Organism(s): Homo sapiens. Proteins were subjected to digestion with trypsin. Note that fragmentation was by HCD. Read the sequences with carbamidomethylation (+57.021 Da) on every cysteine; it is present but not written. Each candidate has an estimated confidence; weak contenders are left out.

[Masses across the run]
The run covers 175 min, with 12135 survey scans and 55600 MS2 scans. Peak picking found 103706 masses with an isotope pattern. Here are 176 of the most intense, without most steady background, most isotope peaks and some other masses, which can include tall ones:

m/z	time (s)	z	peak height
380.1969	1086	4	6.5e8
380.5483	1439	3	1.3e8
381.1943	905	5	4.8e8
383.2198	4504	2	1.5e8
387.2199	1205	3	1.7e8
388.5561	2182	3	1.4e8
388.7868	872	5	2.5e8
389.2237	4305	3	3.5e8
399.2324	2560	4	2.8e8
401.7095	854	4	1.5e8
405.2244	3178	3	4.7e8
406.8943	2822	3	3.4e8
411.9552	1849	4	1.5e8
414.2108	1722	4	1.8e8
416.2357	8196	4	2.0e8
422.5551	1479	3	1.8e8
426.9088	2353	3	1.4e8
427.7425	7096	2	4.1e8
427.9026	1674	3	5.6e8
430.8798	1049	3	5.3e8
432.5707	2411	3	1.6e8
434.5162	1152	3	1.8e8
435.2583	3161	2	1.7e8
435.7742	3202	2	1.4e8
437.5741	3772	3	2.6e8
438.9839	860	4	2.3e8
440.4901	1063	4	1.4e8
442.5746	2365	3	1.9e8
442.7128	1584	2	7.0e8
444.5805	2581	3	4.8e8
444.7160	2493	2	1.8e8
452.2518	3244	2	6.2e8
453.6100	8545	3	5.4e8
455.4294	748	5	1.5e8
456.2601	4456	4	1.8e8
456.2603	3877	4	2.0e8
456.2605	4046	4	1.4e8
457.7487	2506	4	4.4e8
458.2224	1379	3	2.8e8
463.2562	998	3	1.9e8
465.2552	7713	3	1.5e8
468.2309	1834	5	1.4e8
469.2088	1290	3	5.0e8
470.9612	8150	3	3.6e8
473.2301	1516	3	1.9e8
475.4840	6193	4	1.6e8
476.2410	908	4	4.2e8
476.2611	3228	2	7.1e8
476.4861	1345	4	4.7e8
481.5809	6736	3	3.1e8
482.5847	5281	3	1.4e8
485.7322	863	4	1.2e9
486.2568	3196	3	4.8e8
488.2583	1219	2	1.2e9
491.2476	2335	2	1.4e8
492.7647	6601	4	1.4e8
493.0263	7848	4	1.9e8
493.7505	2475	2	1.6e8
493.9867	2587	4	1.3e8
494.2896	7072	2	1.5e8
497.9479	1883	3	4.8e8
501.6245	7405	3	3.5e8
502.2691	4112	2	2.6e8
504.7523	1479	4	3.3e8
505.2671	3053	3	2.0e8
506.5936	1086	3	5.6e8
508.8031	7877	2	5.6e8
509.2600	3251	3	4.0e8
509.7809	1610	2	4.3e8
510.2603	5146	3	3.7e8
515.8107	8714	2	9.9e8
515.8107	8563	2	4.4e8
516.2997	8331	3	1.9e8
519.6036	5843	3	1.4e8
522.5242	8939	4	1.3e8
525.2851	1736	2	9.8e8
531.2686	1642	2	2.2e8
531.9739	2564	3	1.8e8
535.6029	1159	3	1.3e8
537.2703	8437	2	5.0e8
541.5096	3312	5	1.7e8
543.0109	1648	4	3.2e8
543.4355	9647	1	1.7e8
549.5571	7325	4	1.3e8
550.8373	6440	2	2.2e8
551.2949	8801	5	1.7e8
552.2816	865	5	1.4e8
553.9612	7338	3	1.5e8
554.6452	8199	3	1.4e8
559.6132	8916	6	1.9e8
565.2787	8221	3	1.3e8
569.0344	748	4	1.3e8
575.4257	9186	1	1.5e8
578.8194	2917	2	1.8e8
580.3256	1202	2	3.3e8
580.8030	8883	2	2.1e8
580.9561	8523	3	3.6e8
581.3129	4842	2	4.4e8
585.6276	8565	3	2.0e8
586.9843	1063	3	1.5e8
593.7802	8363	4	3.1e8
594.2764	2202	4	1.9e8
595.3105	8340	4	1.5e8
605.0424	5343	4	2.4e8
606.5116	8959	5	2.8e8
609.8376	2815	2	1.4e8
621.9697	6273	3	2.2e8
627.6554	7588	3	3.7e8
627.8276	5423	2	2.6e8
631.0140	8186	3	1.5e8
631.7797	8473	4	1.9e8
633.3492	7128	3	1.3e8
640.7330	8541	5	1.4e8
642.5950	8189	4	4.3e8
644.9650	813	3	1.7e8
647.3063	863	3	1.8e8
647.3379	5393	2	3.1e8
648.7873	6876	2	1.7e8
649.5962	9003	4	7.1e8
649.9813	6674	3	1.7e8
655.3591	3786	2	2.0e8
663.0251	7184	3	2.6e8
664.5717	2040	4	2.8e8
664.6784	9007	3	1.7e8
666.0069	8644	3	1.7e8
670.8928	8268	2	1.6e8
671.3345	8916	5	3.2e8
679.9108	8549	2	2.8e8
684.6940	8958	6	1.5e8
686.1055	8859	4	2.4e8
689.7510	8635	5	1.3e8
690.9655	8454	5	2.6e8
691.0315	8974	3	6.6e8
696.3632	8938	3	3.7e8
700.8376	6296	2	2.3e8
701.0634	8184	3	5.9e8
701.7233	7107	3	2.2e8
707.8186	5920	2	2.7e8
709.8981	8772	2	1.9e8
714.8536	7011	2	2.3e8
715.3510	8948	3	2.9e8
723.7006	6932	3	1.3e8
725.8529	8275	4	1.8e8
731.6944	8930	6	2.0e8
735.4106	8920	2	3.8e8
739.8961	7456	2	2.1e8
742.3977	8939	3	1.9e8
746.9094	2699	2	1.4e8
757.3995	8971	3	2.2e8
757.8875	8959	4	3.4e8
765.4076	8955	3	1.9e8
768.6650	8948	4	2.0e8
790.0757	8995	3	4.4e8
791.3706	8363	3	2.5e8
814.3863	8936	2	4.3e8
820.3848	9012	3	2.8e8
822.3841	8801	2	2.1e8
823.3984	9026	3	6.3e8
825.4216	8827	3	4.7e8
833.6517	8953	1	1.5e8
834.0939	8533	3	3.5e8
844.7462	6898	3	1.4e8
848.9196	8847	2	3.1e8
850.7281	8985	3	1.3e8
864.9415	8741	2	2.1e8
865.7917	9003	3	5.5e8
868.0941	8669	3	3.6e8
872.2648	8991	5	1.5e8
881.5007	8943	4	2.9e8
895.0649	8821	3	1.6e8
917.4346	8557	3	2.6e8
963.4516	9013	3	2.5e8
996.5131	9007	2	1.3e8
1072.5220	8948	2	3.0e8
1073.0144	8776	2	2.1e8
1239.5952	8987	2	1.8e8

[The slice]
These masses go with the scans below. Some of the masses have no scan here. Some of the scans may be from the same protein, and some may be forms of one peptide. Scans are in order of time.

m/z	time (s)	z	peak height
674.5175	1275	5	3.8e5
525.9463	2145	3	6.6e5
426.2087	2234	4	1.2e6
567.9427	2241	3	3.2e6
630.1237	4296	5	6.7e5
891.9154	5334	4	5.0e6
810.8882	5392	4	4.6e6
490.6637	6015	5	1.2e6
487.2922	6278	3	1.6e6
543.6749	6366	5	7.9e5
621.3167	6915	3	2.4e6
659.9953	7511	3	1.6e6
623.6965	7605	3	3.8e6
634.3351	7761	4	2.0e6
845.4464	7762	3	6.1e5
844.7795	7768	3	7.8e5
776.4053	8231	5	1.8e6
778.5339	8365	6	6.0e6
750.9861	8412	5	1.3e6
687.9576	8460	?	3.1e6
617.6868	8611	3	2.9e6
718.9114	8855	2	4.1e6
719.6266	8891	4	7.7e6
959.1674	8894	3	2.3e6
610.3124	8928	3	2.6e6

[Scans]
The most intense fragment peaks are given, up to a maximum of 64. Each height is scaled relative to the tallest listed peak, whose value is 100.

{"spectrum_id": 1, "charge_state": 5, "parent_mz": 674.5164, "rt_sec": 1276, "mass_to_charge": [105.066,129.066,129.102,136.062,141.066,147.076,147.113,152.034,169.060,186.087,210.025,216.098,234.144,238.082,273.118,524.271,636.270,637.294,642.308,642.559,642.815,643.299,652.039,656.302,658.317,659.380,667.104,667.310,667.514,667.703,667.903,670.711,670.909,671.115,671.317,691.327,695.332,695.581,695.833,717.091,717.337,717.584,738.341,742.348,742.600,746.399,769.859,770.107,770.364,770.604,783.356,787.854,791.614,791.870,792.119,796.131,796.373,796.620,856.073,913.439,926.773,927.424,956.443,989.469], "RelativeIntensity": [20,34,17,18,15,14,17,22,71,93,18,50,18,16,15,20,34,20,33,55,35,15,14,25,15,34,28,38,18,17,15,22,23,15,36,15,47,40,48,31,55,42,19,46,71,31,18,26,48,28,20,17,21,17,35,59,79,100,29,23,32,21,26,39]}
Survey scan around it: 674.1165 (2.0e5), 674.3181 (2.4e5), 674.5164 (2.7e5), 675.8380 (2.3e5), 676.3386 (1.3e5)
Best hit: GQSQTSPDHRSDTSSPEVRQSHSESPSLQSK as its M+2 isotope (0.85)
Protein: Serine/arginine repetitive matrix protein 2 (SRRM2, Q9UQ35)
Assigned peaks:
mz,ion
147.11,y1
234.14,y2
659.38,y6
746.40,y7
856.07,y23+++
926.77,y25+++
989.47,y27+++
186.09,b2
273.12,b3
129.10,y1-H2O
169.06,b2-NH3
670.71,precursor-NH3^5
670.91,precursor-NH3^5 isotope
671.12,precursor-NH3^5 2nd isotope
671.32,precursor-NH3^5 3rd isotope

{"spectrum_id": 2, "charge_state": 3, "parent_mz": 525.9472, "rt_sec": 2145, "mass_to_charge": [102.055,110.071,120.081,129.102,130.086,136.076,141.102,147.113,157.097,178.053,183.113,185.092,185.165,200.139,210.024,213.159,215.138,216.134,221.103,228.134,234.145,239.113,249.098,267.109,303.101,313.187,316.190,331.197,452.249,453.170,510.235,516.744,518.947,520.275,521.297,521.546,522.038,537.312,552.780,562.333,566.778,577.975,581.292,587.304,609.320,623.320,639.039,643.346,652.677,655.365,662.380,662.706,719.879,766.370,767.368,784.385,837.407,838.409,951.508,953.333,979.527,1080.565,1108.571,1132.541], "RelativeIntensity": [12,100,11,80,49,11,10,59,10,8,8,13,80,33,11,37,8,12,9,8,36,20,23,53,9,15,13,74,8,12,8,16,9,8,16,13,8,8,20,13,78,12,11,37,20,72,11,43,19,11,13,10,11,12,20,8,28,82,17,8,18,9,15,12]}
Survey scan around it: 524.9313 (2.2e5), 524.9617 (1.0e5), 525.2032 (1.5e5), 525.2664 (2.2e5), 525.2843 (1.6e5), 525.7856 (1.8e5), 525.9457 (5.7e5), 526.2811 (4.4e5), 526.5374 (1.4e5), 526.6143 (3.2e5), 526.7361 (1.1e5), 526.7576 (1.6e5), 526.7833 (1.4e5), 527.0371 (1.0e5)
Best hit: HEADANPRAGLIPSK (0.99)
Protein: MAGUK p55 subfamily member 7 (MPP7, Q5T2T1)
Assigned peaks:
mz,ion
147.11,y1
234.15,y2
331.20,y3
562.33,y11++
655.37,y13++
719.88,y14++
267.11,b2
453.17,b4
510.24,b10++
1132.54,b11
566.78,b11++
623.32,b12++
129.10,y1-H2O
130.09,y1-NH3
216.13,y2-H2O
313.19,y3-H2O
157.10,y3-H2O++
249.10,b2-H2O
239.11,a2
520.28,precursor-NH3+++
185.09,PS internal
102.06,imm E
110.07,imm H

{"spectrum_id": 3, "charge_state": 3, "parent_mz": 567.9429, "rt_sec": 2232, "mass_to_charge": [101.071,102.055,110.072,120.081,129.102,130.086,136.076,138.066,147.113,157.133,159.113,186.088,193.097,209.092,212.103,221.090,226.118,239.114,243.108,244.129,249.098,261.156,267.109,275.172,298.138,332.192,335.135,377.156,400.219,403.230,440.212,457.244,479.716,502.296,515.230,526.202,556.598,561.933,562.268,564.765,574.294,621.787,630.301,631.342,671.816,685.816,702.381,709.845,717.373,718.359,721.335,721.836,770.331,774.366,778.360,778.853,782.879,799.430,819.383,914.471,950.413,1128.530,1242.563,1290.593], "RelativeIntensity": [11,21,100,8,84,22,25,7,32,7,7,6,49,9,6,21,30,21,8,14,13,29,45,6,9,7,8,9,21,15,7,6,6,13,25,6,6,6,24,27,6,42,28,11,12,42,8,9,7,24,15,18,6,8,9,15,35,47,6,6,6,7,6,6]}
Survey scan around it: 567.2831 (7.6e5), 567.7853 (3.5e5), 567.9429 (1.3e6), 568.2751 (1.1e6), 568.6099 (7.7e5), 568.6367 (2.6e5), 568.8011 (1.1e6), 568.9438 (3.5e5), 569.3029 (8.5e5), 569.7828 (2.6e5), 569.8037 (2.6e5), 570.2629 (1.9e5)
Best hit: HEQMFREAVNQANK (0.99)
Protein: Glutamate receptor ionotropic, NMDA 1 (GRIN1, Q05586)
Assigned peaks:
mz,ion
147.11,y1
261.16,y2
332.19,y3
574.29,y5
718.36,y12++
782.88,y13++
267.11,b2
526.20,b4
479.72,b7++
515.23,b8++
1128.53,b9
564.77,b9++
1242.56,b10
621.79,b10++
685.82,b11++
721.34,b12++
778.36,b13++
129.10,y1-H2O
130.09,y1-NH3
244.13,y2-NH3
709.85,y12-NH3++
774.37,y13-NH3++
249.10,b2-H2O
377.16,b3-H2O
239.11,a2
561.93,precursor-H2O+++
562.27,precursor-NH3+++
186.09,AN internal
243.11,NQ internal
101.07,imm Q
102.06,imm E
110.07,imm H
120.08,imm F
721.84,b12++ isotope
Likely co-fragmented peptide: GYNPAEVGAAGK/2 at m/z 567.29, with b2 221.09, y3 275.17, b3 335.14, y5 403.23, y6 502.30, y7 631.34, y8 702.38, y9 799.43

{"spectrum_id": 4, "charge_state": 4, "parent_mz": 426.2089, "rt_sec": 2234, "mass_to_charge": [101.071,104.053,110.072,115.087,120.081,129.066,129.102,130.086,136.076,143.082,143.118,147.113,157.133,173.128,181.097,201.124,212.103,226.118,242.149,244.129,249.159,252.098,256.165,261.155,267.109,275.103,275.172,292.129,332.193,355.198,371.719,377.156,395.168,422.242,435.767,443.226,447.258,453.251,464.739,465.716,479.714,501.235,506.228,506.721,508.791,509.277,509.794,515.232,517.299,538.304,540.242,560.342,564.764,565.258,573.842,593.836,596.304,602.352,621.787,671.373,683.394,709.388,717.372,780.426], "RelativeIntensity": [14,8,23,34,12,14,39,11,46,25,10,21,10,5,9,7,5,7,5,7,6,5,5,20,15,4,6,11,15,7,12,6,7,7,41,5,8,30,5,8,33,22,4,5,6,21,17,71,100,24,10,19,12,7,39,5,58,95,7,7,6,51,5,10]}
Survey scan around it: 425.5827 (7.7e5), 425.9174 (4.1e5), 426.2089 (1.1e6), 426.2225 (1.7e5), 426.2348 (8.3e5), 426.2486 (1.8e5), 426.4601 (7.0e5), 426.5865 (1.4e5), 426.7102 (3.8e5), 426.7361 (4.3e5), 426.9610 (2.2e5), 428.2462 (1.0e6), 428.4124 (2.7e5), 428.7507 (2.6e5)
The same neutral mass as scan 3, in a different charge state and at about the same time. Recurring here: scan 3's b2, b7++, b8++, b9++, b10++, y1, y2 and y3.
Best hit: HEQMFREAVNQANK (0.99)
Protein: Glutamate receptor ionotropic, NMDA 1 (GRIN1, Q05586)
Assigned peaks:
mz,ion
147.11,y1
261.16,y2
332.19,y3
267.11,b2
395.17,b3
479.71,b7++
515.23,b8++
564.76,b9++
621.79,b10++
129.10,y1-H2O
130.09,y1-NH3
244.13,y2-NH3
443.23,y4-NH3
377.16,b3-H2O
506.23,b8-H2O++
506.72,b8-NH3++
101.07,imm Q
104.05,imm M
110.07,imm H
120.08,imm F
Likely co-fragmented peptide: AALSSFQK/2 at m/z 426.23, with b2 143.08, b3 256.17, y2 275.17, y3 422.24, y5 596.30, y6 709.39, y7 780.43

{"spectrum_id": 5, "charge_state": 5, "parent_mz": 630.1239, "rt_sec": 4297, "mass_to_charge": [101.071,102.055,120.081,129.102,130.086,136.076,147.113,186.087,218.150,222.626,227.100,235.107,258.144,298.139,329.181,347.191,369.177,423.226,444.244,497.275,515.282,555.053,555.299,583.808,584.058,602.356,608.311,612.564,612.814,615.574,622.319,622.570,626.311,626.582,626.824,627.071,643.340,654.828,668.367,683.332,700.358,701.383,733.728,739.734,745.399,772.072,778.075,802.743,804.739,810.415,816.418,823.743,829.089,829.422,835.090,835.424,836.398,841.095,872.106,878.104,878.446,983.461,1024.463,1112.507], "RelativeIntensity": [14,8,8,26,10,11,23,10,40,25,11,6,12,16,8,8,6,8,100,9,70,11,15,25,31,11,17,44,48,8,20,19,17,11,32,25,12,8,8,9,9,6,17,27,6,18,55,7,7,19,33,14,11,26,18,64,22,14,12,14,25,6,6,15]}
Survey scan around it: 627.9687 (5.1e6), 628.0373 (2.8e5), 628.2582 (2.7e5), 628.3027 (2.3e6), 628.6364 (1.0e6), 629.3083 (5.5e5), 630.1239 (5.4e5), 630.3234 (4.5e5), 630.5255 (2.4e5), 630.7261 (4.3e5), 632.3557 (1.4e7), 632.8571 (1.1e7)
Best hit: [+42.0106]-SEADGLRQRRPLRPQVVTDDDGQAPEAK (0.90)
Protein: Adipocyte plasma membrane-associated protein (APMAP, Q9HDC9)
Assigned peaks:
mz,ion
147.11,y1
218.15,y2
347.19,y3
444.24,y4
222.63,y4++
515.28,y5
258.14,y5++
643.34,y6
700.36,y7
701.38,b18+++
739.73,b19+++
778.08,b20+++
816.42,b21+++
835.42,b22+++
878.10,b23+++
129.10,y1-H2O
130.09,y1-NH3
329.18,y3-H2O
497.28,y5-H2O
626.31,y6-NH3
683.33,y7-NH3
102.06,a1
186.09,GQ internal
227.10,PE internal
298.14,APE internal
369.18,APEA internal
101.07,imm Q
878.45,b23+++ isotope

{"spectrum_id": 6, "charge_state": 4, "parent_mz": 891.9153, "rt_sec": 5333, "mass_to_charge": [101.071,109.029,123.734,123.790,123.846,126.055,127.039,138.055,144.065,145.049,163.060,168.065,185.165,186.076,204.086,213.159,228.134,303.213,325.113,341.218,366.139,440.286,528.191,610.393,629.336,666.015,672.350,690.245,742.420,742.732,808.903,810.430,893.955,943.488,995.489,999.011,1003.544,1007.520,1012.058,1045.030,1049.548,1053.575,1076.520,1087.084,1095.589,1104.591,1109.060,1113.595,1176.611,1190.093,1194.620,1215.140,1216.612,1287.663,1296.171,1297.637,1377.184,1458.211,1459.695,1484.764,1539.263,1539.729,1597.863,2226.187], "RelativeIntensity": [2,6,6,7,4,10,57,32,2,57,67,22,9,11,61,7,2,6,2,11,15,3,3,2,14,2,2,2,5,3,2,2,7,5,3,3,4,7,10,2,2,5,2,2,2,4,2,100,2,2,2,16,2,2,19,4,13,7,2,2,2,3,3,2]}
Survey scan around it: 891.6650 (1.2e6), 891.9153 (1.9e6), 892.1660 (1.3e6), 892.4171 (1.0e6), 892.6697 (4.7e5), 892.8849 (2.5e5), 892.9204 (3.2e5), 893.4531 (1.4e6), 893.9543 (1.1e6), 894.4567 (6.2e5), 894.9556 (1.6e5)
Best hit: LVQVGIYN[+1540.5285]GTHVIPNDRK as its M+1 isotope (0.90)
Protein: Glutamate receptor ionotropic, NMDA 1 (GRIN1, Q05586)
Assigned peaks:
mz,ion
303.21,y2
629.34,y5
742.42,y6
213.16,b2
341.22,b3
440.29,b4
610.39,b6
185.17,a2
138.06,HexNAc fragment oxonium
144.07,HexNAc fragment oxonium
168.07,HexNAc-2H2O oxonium
186.08,HexNAc-H2O oxonium
204.09,HexNAc oxonium
366.14,HexHexNAc oxonium
528.19,Hex2HexNAc oxonium
742.73,Y1+++
810.43,Y2+++
1012.06,Y0++
1113.60,Y1++
1215.14,Y2++
1296.17,Y3++
1377.18,Y4++
1458.21,Y5++
2226.19,Y1
228.13,VQ internal
101.07,imm Q

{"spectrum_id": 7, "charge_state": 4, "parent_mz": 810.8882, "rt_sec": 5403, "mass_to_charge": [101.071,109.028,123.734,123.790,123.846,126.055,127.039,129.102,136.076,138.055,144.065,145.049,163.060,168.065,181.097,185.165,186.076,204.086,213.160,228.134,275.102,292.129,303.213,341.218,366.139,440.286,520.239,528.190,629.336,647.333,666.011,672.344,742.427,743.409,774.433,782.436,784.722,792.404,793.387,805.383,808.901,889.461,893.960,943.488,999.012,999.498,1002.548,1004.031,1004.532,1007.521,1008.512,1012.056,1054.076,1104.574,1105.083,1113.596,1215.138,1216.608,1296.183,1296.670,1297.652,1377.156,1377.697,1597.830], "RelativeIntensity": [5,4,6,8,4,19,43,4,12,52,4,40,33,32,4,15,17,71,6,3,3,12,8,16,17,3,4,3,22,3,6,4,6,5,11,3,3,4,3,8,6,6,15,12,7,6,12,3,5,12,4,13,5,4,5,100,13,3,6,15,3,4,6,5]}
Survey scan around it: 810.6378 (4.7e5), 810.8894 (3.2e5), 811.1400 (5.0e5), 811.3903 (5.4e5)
Best hit: LVQVGIYN[+1216.4229]GTHVIPNDRK as its M+1 isotope (0.90)
Protein: Glutamate receptor ionotropic, NMDA 1 (GRIN1, Q05586)
Assigned peaks:
mz,ion
303.21,y2
629.34,y5
742.43,y6
213.16,b2
341.22,b3
440.29,b4
129.10,y1-H2O
185.17,a2
138.06,HexNAc fragment oxonium
144.07,HexNAc fragment oxonium
168.07,HexNAc-2H2O oxonium
186.08,HexNAc-H2O oxonium
204.09,HexNAc oxonium
366.14,HexHexNAc oxonium
528.19,Hex2HexNAc oxonium
1012.06,Y0++
1113.60,Y1++
1215.14,Y2++
228.13,VQ internal
101.07,imm Q
136.08,imm Y

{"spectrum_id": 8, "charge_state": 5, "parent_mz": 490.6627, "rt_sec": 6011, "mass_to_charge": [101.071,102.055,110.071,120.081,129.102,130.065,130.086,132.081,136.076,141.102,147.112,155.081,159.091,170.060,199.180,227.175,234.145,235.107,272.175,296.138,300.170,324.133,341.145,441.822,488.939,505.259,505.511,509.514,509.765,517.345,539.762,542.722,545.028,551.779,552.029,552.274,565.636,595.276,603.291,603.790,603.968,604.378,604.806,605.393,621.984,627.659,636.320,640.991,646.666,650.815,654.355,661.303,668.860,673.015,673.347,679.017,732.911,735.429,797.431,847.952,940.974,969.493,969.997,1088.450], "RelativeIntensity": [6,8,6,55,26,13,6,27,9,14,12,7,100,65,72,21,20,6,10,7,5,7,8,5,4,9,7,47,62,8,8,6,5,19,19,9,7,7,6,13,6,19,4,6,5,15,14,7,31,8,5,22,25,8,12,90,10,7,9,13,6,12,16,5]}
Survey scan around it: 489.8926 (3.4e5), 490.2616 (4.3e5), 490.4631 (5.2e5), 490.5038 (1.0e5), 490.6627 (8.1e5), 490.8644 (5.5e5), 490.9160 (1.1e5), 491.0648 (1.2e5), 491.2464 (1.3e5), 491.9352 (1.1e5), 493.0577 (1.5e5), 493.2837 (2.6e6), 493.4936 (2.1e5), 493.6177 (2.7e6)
Best hit: IIWPGGETEKPRGYQMSTRLK as its M+2 isotope (0.99)
Protein: Glutamate receptor ionotropic, NMDA 1 (GRIN1, Q05586)
Assigned peaks:
mz,ion
147.11,y1
517.35,y4
604.38,y5
668.86,y11++
732.91,y12++
488.94,y12+++
797.43,y13++
847.95,y14++
565.64,y14+++
627.66,y16+++
969.49,y17++
646.67,y17+++
679.02,y18+++
227.18,b2
129.10,y1-H2O
130.09,y1-NH3
505.26,y8-NH3++
199.18,a2
155.08,PG internal
272.18,IW-CO internal
300.17,IW internal
341.15,PGGE internal
101.07,imm Q
102.06,imm E
136.08,imm Y
159.09,imm W
970.00,y17++ isotope

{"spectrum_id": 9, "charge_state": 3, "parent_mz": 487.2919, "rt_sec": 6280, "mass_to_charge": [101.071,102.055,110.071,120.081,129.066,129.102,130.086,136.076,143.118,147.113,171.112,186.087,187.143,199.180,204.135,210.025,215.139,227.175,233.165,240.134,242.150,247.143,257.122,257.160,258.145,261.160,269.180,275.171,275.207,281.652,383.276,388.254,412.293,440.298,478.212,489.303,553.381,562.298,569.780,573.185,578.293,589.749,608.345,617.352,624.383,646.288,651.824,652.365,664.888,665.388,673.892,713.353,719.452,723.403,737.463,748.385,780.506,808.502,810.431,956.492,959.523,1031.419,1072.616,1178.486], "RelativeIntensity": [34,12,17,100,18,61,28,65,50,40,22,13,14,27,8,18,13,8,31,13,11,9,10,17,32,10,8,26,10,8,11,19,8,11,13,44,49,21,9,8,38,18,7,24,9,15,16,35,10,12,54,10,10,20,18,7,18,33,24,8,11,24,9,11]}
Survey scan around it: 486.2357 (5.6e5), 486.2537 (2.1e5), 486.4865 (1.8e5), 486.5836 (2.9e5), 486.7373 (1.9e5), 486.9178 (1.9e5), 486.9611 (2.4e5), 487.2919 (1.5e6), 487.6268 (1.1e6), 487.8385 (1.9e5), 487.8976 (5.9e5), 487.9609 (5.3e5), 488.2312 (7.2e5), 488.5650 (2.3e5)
Best hit: ILRLGPSAYTLQK (0.99)
Protein: Mitochondrial tRNA-specific 2-thiouridylase 1 (TRMU, O75648)
Assigned peaks:
mz,ion
147.11,y1
275.17,y2
388.25,y3
489.30,y4
652.37,y5
723.40,y6
810.43,y7
617.35,y11++
673.89,y12++
227.18,b2
383.28,b3
553.38,b5
737.46,b7
808.50,b8
1072.62,b10
129.10,y1-H2O
130.09,y1-NH3
257.16,y2-H2O
258.15,y2-NH3
608.35,y11-H2O++
664.89,y12-H2O++
719.45,b7-H2O
199.18,a2
780.51,a8
143.12,LG-CO internal
171.11,LG internal
187.14,TL-CO internal
215.14,TL internal
242.15,LQ internal
440.30,LRLG internal
101.07,imm Q
136.08,imm Y
665.39,y12-H2O++ isotope

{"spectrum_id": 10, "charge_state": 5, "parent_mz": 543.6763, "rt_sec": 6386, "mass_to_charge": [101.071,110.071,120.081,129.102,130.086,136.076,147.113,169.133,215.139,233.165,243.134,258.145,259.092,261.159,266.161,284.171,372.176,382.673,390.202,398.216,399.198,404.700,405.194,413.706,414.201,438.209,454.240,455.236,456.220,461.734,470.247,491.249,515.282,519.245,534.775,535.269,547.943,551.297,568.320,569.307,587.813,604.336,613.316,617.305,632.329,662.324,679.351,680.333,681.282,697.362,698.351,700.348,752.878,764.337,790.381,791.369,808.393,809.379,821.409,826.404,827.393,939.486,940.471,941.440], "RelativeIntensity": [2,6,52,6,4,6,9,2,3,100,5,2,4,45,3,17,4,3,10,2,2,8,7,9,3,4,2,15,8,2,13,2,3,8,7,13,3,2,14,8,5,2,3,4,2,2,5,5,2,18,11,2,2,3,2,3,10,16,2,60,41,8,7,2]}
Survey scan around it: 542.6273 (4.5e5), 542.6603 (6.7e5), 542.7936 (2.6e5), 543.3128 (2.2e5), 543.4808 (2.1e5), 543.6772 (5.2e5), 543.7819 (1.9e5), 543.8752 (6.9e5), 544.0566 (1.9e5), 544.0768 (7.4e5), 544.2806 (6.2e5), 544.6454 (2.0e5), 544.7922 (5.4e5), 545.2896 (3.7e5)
Best hit: ARPEYM[+15.9949]LPVHFYGRVEHTPDGVK (0.99)
Protein: Glycogen phosphorylase, brain form (PYGB, P11216)
Assigned peaks:
mz,ion
147.11,y1
515.28,y5
258.15,y5++
491.25,y9++
569.31,y10++
752.88,y13++
821.41,y14++
547.94,y14+++
613.32,y16+++
454.24,b4
617.31,b5
764.34,b6
382.67,b6++
700.35,b17+++
129.10,y1-H2O
130.09,y1-NH3
110.07,imm H
120.08,imm F
136.08,imm Y

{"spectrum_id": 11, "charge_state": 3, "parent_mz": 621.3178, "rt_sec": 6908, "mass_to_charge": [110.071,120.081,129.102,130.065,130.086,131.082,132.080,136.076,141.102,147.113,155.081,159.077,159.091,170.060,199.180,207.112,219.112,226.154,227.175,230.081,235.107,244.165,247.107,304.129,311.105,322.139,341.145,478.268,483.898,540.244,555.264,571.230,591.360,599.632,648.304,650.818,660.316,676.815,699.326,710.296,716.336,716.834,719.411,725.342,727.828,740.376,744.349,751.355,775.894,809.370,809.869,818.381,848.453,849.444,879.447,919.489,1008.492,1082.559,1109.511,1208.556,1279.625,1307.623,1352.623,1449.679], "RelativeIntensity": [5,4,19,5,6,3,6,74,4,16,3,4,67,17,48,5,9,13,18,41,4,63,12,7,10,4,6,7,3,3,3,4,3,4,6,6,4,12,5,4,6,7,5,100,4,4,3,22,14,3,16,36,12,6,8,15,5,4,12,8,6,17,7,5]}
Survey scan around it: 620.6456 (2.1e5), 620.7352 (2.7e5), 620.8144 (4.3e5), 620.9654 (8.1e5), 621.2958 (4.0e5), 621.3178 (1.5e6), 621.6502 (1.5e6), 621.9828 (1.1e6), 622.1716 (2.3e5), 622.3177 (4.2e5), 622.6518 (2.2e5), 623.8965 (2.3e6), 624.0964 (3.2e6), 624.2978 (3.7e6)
Best hit: IIWPGGETEKPRGYQM (0.90)
Protein: Glutamate receptor ionotropic, NMDA 1 (GRIN1, Q05586)
Assigned peaks:
mz,ion
751.36,y6
879.45,y7
1008.49,y8
648.30,y11++
1352.62,y12
676.82,y12++
1449.68,y13
725.34,y13++
483.90,y13+++
818.38,y14++
227.18,b2
716.34,y13-H2O++
716.83,y13-NH3++
809.37,y14-H2O++
809.87,y14-NH3++
199.18,a2
155.08,PG internal
226.15,KP internal
341.15,PGGE internal
136.08,imm Y
159.09,imm W

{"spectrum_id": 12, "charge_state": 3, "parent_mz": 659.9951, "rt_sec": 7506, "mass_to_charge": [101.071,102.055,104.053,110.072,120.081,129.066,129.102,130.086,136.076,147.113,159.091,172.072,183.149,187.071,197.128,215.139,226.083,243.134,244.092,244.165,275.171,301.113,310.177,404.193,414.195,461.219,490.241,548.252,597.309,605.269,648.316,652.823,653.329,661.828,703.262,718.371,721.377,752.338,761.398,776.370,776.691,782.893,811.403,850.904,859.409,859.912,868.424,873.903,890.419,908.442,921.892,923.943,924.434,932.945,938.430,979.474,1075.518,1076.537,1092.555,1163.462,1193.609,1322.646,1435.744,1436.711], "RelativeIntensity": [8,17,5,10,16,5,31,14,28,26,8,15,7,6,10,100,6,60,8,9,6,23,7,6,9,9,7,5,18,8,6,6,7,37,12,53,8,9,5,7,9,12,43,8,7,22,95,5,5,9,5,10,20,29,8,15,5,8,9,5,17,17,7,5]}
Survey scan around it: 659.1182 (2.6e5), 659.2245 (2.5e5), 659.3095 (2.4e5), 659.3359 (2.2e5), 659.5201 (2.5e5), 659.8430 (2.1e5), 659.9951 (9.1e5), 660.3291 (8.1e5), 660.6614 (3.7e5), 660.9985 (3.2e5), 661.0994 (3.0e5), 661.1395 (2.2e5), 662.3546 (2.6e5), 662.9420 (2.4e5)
Best hit: LENGEIETIARFGSGPCK (0.99)
Protein: Adipocyte plasma membrane-associated protein (APMAP, Q9HDC9)
Assigned peaks:
mz,ion
147.11,y1
404.19,y3
461.22,y4
548.25,y5
605.27,y6
752.34,y7
908.44,y8
979.47,y9
490.24,y9++
1092.56,y10
1193.61,y11
597.31,y11++
1322.65,y12
661.83,y12++
1435.74,y13
718.37,y13++
782.89,y14++
811.40,y15++
868.42,y16++
932.95,y17++
243.13,b2
414.20,b4
129.10,y1-H2O
130.09,y1-NH3
890.42,y8-H2O
652.82,y12-H2O++
859.41,y16-H2O++
859.91,y16-NH3++
923.94,y17-H2O++
924.43,y17-NH3++
215.14,a2
172.07,NG internal
187.07,GE internal
226.08,EN-H2O internal
244.09,EN internal
301.11,ENG internal
102.06,imm E
120.08,imm F
653.33,y12-H2O++ isotope

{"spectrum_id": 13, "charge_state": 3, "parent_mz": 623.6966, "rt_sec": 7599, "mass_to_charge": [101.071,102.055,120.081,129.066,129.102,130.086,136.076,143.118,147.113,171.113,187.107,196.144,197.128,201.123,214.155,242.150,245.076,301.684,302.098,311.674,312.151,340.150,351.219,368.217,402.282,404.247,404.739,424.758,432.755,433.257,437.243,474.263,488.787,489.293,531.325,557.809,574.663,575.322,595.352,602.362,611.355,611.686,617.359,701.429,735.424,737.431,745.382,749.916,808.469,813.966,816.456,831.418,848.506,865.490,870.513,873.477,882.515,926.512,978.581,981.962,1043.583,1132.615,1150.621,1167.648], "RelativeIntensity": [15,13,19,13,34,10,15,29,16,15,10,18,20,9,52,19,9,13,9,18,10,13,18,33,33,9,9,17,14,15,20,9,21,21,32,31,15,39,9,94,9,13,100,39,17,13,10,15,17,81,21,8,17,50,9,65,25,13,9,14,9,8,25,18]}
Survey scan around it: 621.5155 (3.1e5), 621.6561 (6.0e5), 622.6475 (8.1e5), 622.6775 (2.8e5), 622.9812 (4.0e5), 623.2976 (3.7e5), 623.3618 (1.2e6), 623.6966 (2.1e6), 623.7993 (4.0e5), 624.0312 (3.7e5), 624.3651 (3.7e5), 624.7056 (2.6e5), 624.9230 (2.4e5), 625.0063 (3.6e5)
Best hit: QISVRGLAGLGDVAEVRK as its M+1 isotope (0.99)
Protein: Glycogen phosphorylase, brain form (PYGB, P11216)
Assigned peaks:
mz,ion
147.11,y1
402.28,y3
531.33,y4
602.36,y5
301.68,y5++
701.43,y6
351.22,y6++
816.46,y7
873.48,y8
437.24,y8++
1043.58,y10
557.81,y11++
813.97,y16++
870.51,y17++
242.15,b2
882.52,b9
1167.65,b12
129.10,y1-H2O
130.09,y1-NH3
737.43,b7-NH3
808.47,b8-NH3
404.25,b8-H2O++
404.74,b8-NH3++
865.49,b9-NH3
432.76,b9-H2O++
978.58,b10-NH3
489.29,b10-H2O++
1150.62,b12-NH3
575.32,b12-H2O++
101.07,a1
214.16,a2
617.36,precursor-H2O+++
129.07,AG internal
143.12,GL-CO internal
171.11,GL internal
187.11,SV internal
201.12,IS internal
102.06,imm E
433.26,b9-H2O++ isotope

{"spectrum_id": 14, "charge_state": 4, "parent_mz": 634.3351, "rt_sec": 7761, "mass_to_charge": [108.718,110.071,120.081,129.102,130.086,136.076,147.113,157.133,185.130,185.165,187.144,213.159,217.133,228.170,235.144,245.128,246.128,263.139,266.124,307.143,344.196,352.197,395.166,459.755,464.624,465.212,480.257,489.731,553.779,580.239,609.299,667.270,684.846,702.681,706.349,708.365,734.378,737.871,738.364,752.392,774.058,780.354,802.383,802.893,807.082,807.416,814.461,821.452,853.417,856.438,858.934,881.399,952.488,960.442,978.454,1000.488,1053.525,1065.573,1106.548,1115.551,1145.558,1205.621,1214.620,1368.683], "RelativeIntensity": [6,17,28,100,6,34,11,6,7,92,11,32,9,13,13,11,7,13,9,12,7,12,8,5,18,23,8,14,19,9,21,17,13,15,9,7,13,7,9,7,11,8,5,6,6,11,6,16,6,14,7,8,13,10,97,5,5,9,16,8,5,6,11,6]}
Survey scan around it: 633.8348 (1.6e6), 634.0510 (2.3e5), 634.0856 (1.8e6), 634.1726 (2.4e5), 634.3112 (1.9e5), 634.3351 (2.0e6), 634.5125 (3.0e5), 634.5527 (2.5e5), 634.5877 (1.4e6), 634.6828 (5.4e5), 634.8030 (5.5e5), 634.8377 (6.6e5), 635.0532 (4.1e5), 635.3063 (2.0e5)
Best hit: IVTIHQEPFVYVKPTLSDGTCK as its M+2 isotope (0.99)
Protein: Glutamate receptor ionotropic, NMDA 1 (GRIN1, Q05586)
Assigned peaks:
mz,ion
147.11,y1
307.14,y2
465.21,y4
580.24,y5
667.27,y6
780.35,y7
881.40,y8
978.45,y9
489.73,y9++
1106.55,y10
553.78,y10++
1205.62,y11
1368.68,y12
684.85,y12++
734.38,y13++
856.44,y15++
1053.53,y18++
702.68,y18+++
774.06,y20+++
807.08,y21+++
213.16,b2
821.45,b7
459.76,b8++
1065.57,b9
129.10,y1-H2O
130.09,y1-NH3
960.44,y9-H2O
185.17,a2
217.13,PF-CO internal
228.17,VK internal
235.14,VY-CO internal
245.13,PF internal
263.14,VY internal
266.12,HQ internal
344.20,PFV internal
352.20,TIH internal
395.17,HQE internal
480.26,TIHQ internal
110.07,imm H
120.08,imm F
136.08,imm Y
807.42,y21+++ isotope

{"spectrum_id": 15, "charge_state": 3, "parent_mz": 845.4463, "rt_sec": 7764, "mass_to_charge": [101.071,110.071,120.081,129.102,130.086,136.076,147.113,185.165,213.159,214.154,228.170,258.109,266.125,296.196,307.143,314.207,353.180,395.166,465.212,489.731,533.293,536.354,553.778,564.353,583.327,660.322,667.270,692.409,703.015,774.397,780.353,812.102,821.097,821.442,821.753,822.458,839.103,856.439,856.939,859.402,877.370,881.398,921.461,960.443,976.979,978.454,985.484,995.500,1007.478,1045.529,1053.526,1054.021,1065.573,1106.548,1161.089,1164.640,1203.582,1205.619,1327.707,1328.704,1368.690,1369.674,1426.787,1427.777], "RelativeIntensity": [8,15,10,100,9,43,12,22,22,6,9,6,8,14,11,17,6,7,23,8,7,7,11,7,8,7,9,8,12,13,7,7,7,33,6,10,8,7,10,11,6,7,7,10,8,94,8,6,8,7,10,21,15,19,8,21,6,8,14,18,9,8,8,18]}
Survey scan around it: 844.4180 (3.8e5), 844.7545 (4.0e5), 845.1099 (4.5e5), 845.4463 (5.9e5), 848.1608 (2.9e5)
Best hit: IVTIHQEPFVYVKPTLSDGTCK as its M+2 isotope (0.99)
Protein: Glutamate receptor ionotropic, NMDA 1 (GRIN1, Q05586)
Assigned peaks:
mz,ion
147.11,y1
307.14,y2
465.21,y4
667.27,y6
780.35,y7
881.40,y8
978.45,y9
489.73,y9++
1106.55,y10
553.78,y10++
1205.62,y11
1368.69,y12
856.44,y15++
1053.53,y18++
213.16,b2
314.21,b3
564.35,b5
692.41,b6
1065.57,b9
533.29,b9++
1164.64,b10
1327.71,b11
129.10,y1-H2O
130.09,y1-NH3
960.44,y9-H2O
296.20,b3-H2O
185.17,a2
536.35,a5
839.10,precursor-NH3+++
228.17,VK internal
258.11,QE internal
266.13,HQ internal
395.17,HQE internal
101.07,imm Q
110.07,imm H
120.08,imm F
136.08,imm Y
856.94,y15++ isotope
1054.02,y18++ isotope
1328.70,b11 isotope

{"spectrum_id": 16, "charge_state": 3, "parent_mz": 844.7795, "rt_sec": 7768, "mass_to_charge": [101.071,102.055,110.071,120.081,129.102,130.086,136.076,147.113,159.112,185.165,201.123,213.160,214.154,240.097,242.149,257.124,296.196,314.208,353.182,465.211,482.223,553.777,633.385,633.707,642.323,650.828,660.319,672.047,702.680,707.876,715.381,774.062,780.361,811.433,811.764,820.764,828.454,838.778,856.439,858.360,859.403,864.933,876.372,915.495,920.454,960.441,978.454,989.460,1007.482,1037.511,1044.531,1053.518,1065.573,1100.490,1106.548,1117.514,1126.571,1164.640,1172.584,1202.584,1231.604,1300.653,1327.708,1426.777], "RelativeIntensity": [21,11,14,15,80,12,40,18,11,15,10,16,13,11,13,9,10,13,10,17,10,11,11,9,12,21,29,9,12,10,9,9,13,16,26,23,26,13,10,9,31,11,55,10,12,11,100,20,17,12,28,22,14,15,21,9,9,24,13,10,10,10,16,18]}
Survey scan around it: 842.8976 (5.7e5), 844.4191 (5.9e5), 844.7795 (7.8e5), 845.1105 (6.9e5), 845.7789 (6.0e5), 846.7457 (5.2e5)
Best hit: IVTIHQEPFVYVKPTLSDGTCK (0.99)
Protein: Glutamate receptor ionotropic, NMDA 1 (GRIN1, Q05586)
Assigned peaks:
mz,ion
147.11,y1
465.21,y4
780.36,y7
978.45,y9
1106.55,y10
553.78,y10++
856.44,y15++
1053.52,y18++
774.06,y20+++
213.16,b2
314.21,b3
1065.57,b9
1164.64,b10
1327.71,b11
1426.78,b12
129.10,y1-H2O
130.09,y1-NH3
960.44,y9-H2O
296.20,b3-H2O
185.17,a2
838.78,precursor-H2O+++
201.12,VT internal
101.07,imm Q
102.06,imm E
110.07,imm H
120.08,imm F
136.08,imm Y

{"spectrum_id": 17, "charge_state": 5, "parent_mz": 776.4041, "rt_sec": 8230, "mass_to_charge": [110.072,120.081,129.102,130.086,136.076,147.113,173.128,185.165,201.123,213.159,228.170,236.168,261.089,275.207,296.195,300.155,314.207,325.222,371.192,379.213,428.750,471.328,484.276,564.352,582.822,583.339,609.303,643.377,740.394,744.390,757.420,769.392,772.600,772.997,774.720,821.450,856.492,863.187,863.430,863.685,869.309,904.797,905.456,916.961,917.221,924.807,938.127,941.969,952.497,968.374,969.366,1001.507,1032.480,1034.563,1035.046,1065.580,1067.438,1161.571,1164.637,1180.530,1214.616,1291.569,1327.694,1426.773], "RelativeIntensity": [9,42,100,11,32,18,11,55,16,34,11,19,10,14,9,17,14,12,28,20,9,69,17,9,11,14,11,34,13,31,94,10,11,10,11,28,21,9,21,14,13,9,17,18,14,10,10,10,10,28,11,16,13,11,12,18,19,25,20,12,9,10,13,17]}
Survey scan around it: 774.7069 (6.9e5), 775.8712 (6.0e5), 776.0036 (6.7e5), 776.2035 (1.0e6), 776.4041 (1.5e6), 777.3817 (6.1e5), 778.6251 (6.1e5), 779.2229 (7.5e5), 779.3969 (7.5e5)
Best hit: IVTIHQEPFVYVKPTLSDGTCKEEFTVNGDPVKK as its M+2 isotope (0.99)
Protein: Glutamate receptor ionotropic, NMDA 1 (GRIN1, Q05586)
Assigned peaks:
mz,ion
147.11,y1
275.21,y2
471.33,y4
236.17,y4++
643.38,y6
757.42,y7
379.21,y7++
856.49,y8
428.75,y8++
1161.57,y21++
774.72,y21+++
904.80,y24+++
213.16,b2
314.21,b3
564.35,b5
821.45,b7
1065.58,b9
1164.64,b10
582.82,b10++
1327.69,b11
1426.77,b12
1034.56,b18++
924.81,b24+++
129.10,y1-H2O
130.09,y1-NH3
740.39,y7-NH3
296.20,b3-H2O
185.17,a2
772.60,precursor-NH3^5
173.13,VT-CO internal
201.12,VT internal
228.17,VK internal
325.22,VKP internal
110.07,imm H
120.08,imm F
136.08,imm Y

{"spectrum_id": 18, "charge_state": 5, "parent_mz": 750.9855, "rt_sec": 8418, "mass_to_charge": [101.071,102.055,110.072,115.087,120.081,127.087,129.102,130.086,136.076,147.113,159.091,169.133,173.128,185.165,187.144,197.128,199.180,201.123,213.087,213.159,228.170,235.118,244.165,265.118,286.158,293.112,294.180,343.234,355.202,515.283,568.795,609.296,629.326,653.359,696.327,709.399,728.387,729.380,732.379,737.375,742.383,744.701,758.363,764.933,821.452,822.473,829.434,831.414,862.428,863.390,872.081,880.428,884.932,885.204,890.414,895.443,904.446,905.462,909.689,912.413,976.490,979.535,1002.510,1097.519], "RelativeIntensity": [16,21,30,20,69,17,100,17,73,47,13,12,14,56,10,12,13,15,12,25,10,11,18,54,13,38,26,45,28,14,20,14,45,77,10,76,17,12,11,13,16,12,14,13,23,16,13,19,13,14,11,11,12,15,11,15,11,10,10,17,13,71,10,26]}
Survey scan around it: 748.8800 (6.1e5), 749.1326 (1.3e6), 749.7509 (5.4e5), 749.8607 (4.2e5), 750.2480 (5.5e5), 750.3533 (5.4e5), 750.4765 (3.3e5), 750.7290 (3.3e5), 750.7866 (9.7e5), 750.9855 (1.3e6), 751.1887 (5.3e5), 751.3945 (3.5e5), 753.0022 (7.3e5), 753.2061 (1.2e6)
Best hit: IVTIHQEPFVYVKPTLSDGTCKEEFTVNGDPVK as its M+3 isotope (0.90)
Protein: Glutamate receptor ionotropic, NMDA 1 (GRIN1, Q05586)
Assigned peaks:
mz,ion
147.11,y1
343.23,y3
515.28,y5
629.33,y6
728.39,y7
829.43,y8
1097.52,y20++
976.49,y26+++
213.16,b2
821.45,b7
129.10,y1-H2O
130.09,y1-NH3
228.17,y2-H2O
185.17,a2
101.07,imm Q
102.06,imm E
110.07,imm H
120.08,imm F
136.08,imm Y

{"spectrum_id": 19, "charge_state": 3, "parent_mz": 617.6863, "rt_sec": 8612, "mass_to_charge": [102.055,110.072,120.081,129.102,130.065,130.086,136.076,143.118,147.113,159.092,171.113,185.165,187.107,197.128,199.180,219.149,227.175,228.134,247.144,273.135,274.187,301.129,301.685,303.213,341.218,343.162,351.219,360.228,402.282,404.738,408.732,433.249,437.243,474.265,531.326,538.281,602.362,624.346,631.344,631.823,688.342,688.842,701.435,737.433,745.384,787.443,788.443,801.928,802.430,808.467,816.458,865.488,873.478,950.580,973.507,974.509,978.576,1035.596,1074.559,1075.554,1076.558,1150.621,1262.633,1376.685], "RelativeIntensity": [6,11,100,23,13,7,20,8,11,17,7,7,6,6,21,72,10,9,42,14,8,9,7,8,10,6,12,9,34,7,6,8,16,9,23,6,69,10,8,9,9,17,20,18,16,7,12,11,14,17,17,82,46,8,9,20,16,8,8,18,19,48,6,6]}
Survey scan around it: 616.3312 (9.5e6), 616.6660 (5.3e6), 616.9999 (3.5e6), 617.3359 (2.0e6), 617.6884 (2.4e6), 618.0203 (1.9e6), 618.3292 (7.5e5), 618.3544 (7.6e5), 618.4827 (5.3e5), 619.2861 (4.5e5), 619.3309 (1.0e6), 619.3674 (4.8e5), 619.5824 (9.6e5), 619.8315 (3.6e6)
Best hit: [-17.0265]-QISVRGLAGLGDVAEVRK (0.99)
Protein: Glycogen phosphorylase, brain form (PYGB, P11216)
Assigned peaks:
mz,ion
147.11,y1
303.21,y2
402.28,y3
531.33,y4
602.36,y5
301.69,y5++
701.44,y6
351.22,y6++
816.46,y7
408.73,y7++
873.48,y8
437.24,y8++
624.35,b6
737.43,b7
808.47,b8
404.74,b8++
865.49,b9
433.25,b9++
978.58,b10
1035.60,b11
1150.62,b12
129.10,y1-H2O
130.09,y1-NH3
197.13,a2
950.58,a10
143.12,GL-CO internal
171.11,GL internal
187.11,SV internal
228.13,GLG internal
343.16,GLGD internal
102.06,imm E
Likely co-fragmented peptide: FVLINWTGEGVNDVRK/3 at m/z 616.33, with b2 247.14, b3 360.23, y7 787.44, y9 973.51, y10 1074.56

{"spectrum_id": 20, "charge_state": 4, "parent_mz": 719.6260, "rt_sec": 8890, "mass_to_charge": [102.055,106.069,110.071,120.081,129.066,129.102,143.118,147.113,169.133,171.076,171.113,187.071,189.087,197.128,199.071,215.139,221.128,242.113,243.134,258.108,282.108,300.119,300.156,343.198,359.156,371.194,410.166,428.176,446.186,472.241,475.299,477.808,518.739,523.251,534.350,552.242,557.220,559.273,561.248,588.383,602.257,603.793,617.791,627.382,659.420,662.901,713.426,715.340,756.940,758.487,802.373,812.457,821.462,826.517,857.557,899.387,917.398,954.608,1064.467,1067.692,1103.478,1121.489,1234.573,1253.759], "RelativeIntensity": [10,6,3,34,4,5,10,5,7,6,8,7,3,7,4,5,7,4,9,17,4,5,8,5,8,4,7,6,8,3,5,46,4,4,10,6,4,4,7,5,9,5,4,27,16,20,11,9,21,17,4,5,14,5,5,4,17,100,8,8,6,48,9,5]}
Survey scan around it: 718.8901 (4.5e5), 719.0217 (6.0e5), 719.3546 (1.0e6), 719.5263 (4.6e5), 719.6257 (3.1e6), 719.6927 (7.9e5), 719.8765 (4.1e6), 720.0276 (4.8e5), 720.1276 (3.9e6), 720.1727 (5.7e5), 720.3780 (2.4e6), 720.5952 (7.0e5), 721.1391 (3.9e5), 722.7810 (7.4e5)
Best hit: TFSHELSDFGLESTAGEIPVVAIRTAK (0.99)
Protein: Protein disulfide-isomerase A3 (PDIA3, P30101)
Assigned peaks:
mz,ion
147.11,y1
475.30,y4
588.38,y5
659.42,y6
758.49,y7
857.56,y8
954.61,y9
477.81,y9++
1067.69,y10
534.35,y10++
1253.76,y12
627.38,y12++
662.90,y13++
713.43,y14++
756.94,y15++
821.46,y16++
602.26,b5
715.34,b6
802.37,b7
917.40,b8
1064.47,b9
1121.49,b10
561.25,b10++
1234.57,b11
617.79,b11++
129.10,y1-H2O
812.46,y16-H2O++
899.39,b8-H2O
1103.48,b10-H2O
552.24,b10-H2O++
221.13,a2
129.07,AG internal
143.12,GL-CO internal
169.13,PV-CO internal
171.08,ST-H2O internal
171.11,GL internal
187.07,GE internal
189.09,ST internal
197.13,PV internal
215.14,EL-CO internal
243.13,EL internal
258.11,AGE internal
300.16,GLE internal
359.16,TAGE internal
371.19,AGEI internal
102.06,imm E
110.07,imm H
120.08,imm F

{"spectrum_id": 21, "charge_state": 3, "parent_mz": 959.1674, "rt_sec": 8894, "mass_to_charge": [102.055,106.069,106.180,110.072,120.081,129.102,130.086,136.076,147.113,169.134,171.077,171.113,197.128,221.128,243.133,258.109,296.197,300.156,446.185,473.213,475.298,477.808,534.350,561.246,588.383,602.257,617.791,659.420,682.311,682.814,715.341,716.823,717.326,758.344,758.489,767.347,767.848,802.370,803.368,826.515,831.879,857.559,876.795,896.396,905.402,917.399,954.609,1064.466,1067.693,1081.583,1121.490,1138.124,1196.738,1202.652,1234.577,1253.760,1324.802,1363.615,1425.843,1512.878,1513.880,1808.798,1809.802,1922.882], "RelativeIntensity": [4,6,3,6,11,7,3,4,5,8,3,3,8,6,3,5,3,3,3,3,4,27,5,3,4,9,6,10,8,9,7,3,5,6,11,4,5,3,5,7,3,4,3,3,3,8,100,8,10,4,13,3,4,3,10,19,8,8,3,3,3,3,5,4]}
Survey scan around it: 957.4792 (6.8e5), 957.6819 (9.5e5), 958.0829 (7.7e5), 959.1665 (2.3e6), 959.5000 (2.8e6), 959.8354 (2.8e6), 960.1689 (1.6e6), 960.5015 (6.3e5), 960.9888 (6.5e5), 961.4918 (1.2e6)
The same neutral mass as scan 20, at another charge and at about the same time. Recurring here: scan 20's y6, y7, y8, y9, y9++, y10, y10++ and y12.
Best hit: TFSHELSDFGLESTAGEIPVVAIRTAK (0.99)
Protein: Protein disulfide-isomerase A3 (PDIA3, P30101)
Assigned peaks:
mz,ion
147.11,y1
475.30,y4
588.38,y5
659.42,y6
758.49,y7
857.56,y8
954.61,y9
477.81,y9++
1067.69,y10
534.35,y10++
1196.74,y11
1253.76,y12
1324.80,y13
1425.84,y14
1512.88,y15
473.21,b4
602.26,b5
715.34,b6
802.37,b7
917.40,b8
1064.47,b9
1121.49,b10
561.25,b10++
1234.58,b11
617.79,b11++
1363.62,b12
682.31,b12++
1808.80,b17
129.10,y1-H2O
130.09,y1-NH3
716.82,b13-H2O++
767.35,b14-H2O++
221.13,a2
169.13,PV-CO internal
171.11,GL internal
197.13,PV internal
243.13,EL internal
258.11,AGE internal
296.20,PVV internal
300.16,GLE internal
102.06,imm E
110.07,imm H
120.08,imm F
682.81,b12++ isotope
717.33,b13-H2O++ isotope
767.85,b14-H2O++ isotope
1513.88,y15 isotope
1809.80,b17 isotope

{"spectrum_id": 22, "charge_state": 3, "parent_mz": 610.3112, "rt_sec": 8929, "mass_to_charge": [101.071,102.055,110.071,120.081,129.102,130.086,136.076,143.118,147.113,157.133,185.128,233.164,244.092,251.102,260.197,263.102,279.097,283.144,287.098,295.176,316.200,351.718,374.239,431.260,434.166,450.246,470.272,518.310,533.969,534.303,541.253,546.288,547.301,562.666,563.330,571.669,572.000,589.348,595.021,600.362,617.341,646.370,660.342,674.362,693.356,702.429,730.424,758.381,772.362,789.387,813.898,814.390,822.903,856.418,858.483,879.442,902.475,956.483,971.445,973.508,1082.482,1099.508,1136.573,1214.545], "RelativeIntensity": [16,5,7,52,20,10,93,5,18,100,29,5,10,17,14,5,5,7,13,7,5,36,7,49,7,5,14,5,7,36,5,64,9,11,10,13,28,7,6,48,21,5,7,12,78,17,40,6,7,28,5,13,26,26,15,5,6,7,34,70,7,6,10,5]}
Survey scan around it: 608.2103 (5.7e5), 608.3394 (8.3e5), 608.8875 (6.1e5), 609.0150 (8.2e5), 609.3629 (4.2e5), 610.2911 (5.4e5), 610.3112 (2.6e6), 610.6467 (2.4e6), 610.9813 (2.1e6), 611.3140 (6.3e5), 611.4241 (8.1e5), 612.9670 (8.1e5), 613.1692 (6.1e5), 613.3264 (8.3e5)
Best hit: ALERFLQDYFDGNLK (0.99)
Protein: Protein disulfide-isomerase A3 (PDIA3, P30101)
Assigned peaks:
mz,ion
147.11,y1
260.20,y2
374.24,y3
431.26,y4
546.29,y5
693.36,y6
856.42,y7
971.45,y8
1099.51,y9
758.38,y12++
822.90,y13++
879.44,y14++
185.13,b2
470.27,b4
617.34,b5
730.42,b6
858.48,b7
973.51,b8
1136.57,b9
129.10,y1-H2O
130.09,y1-NH3
1082.48,y9-NH3
541.25,y9-H2O++
813.90,y13-H2O++
814.39,y13-NH3++
956.48,b8-NH3
157.13,a2
589.35,a5
702.43,a6
244.09,QD internal
251.10,DY-CO internal
263.10,FD internal
279.10,DY internal
287.10,DGN internal
434.17,FDGN internal
101.07,imm Q
102.06,imm E
120.08,imm F
136.08,imm Y

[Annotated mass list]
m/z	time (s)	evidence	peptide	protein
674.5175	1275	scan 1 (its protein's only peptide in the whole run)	GQSQTSPDHRSDTSSPEVRQSHSESPSLQSK as its M+2 isotope	SRRM2 (rests on one peptide)
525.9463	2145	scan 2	HEADANPRAGLIPSK	MPP7
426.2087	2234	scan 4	HEQMFREAVNQANK	GRIN1
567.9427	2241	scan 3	HEQMFREAVNQANK	GRIN1
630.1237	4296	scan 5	[+42.0106]-SEADGLRQRRPLRPQVVTDDDGQAPEAK	APMAP
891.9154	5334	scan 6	LVQVGIYN[+1540.5285]GTHVIPNDRK as its M+1 isotope	GRIN1
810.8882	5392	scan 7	LVQVGIYN[+1216.4229]GTHVIPNDRK as its M+1 isotope	GRIN1
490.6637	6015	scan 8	IIWPGGETEKPRGYQMSTRLK as its M+2 isotope	GRIN1
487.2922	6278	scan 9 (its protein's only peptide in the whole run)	ILRLGPSAYTLQK	TRMU (rests on one peptide)
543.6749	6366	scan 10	ARPEYM[+15.9949]LPVHFYGRVEHTPDGVK	PYGB
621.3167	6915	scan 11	IIWPGGETEKPRGYQM	GRIN1
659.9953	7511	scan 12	LENGEIETIARFGSGPCK	APMAP
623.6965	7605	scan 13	QISVRGLAGLGDVAEVRK as its M+1 isotope	PYGB
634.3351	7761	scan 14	IVTIHQEPFVYVKPTLSDGTCK as its M+2 isotope	GRIN1
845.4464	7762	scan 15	IVTIHQEPFVYVKPTLSDGTCK as its M+2 isotope	GRIN1
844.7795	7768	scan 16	IVTIHQEPFVYVKPTLSDGTCK	GRIN1
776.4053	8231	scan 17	IVTIHQEPFVYVKPTLSDGTCKEEFTVNGDPVKK as its M+2 isotope	GRIN1
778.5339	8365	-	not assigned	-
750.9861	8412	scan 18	IVTIHQEPFVYVKPTLSDGTCKEEFTVNGDPVK as its M+3 isotope	GRIN1
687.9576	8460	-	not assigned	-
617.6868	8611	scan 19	[-17.0265]-QISVRGLAGLGDVAEVRK	PYGB
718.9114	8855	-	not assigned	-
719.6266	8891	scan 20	TFSHELSDFGLESTAGEIPVVAIRTAK	PDIA3
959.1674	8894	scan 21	TFSHELSDFGLESTAGEIPVVAIRTAK	PDIA3
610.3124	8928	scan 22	ALERFLQDYFDGNLK	PDIA3

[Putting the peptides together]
- Scans 3, 4, 6, 7, 8, 11, 14, 15, 16, 17 and 18: 7 peptides of Glutamate receptor ionotropic, NMDA 1 (GRIN1, Q05586). These scans cover residues 38-51 and 361-433 of its 938 residues.
- Scans 5 and 12: 2 peptides of Adipocyte plasma membrane-associated protein (APMAP, Q9HDC9). These scans cover residues 2-29 and 124-141 of its 416 residues.
- Scans 10, 13 and 19: 2 peptides of Glycogen phosphorylase, brain form (PYGB, P11216). These scans cover residues 13-30 and 193-215 of its 843 residues.
- Scans 20, 21 and 22: 2 peptides of Protein disulfide-isomerase A3 (PDIA3, P30101). These scans cover residues 306-332 and 348-362 of its 505 residues.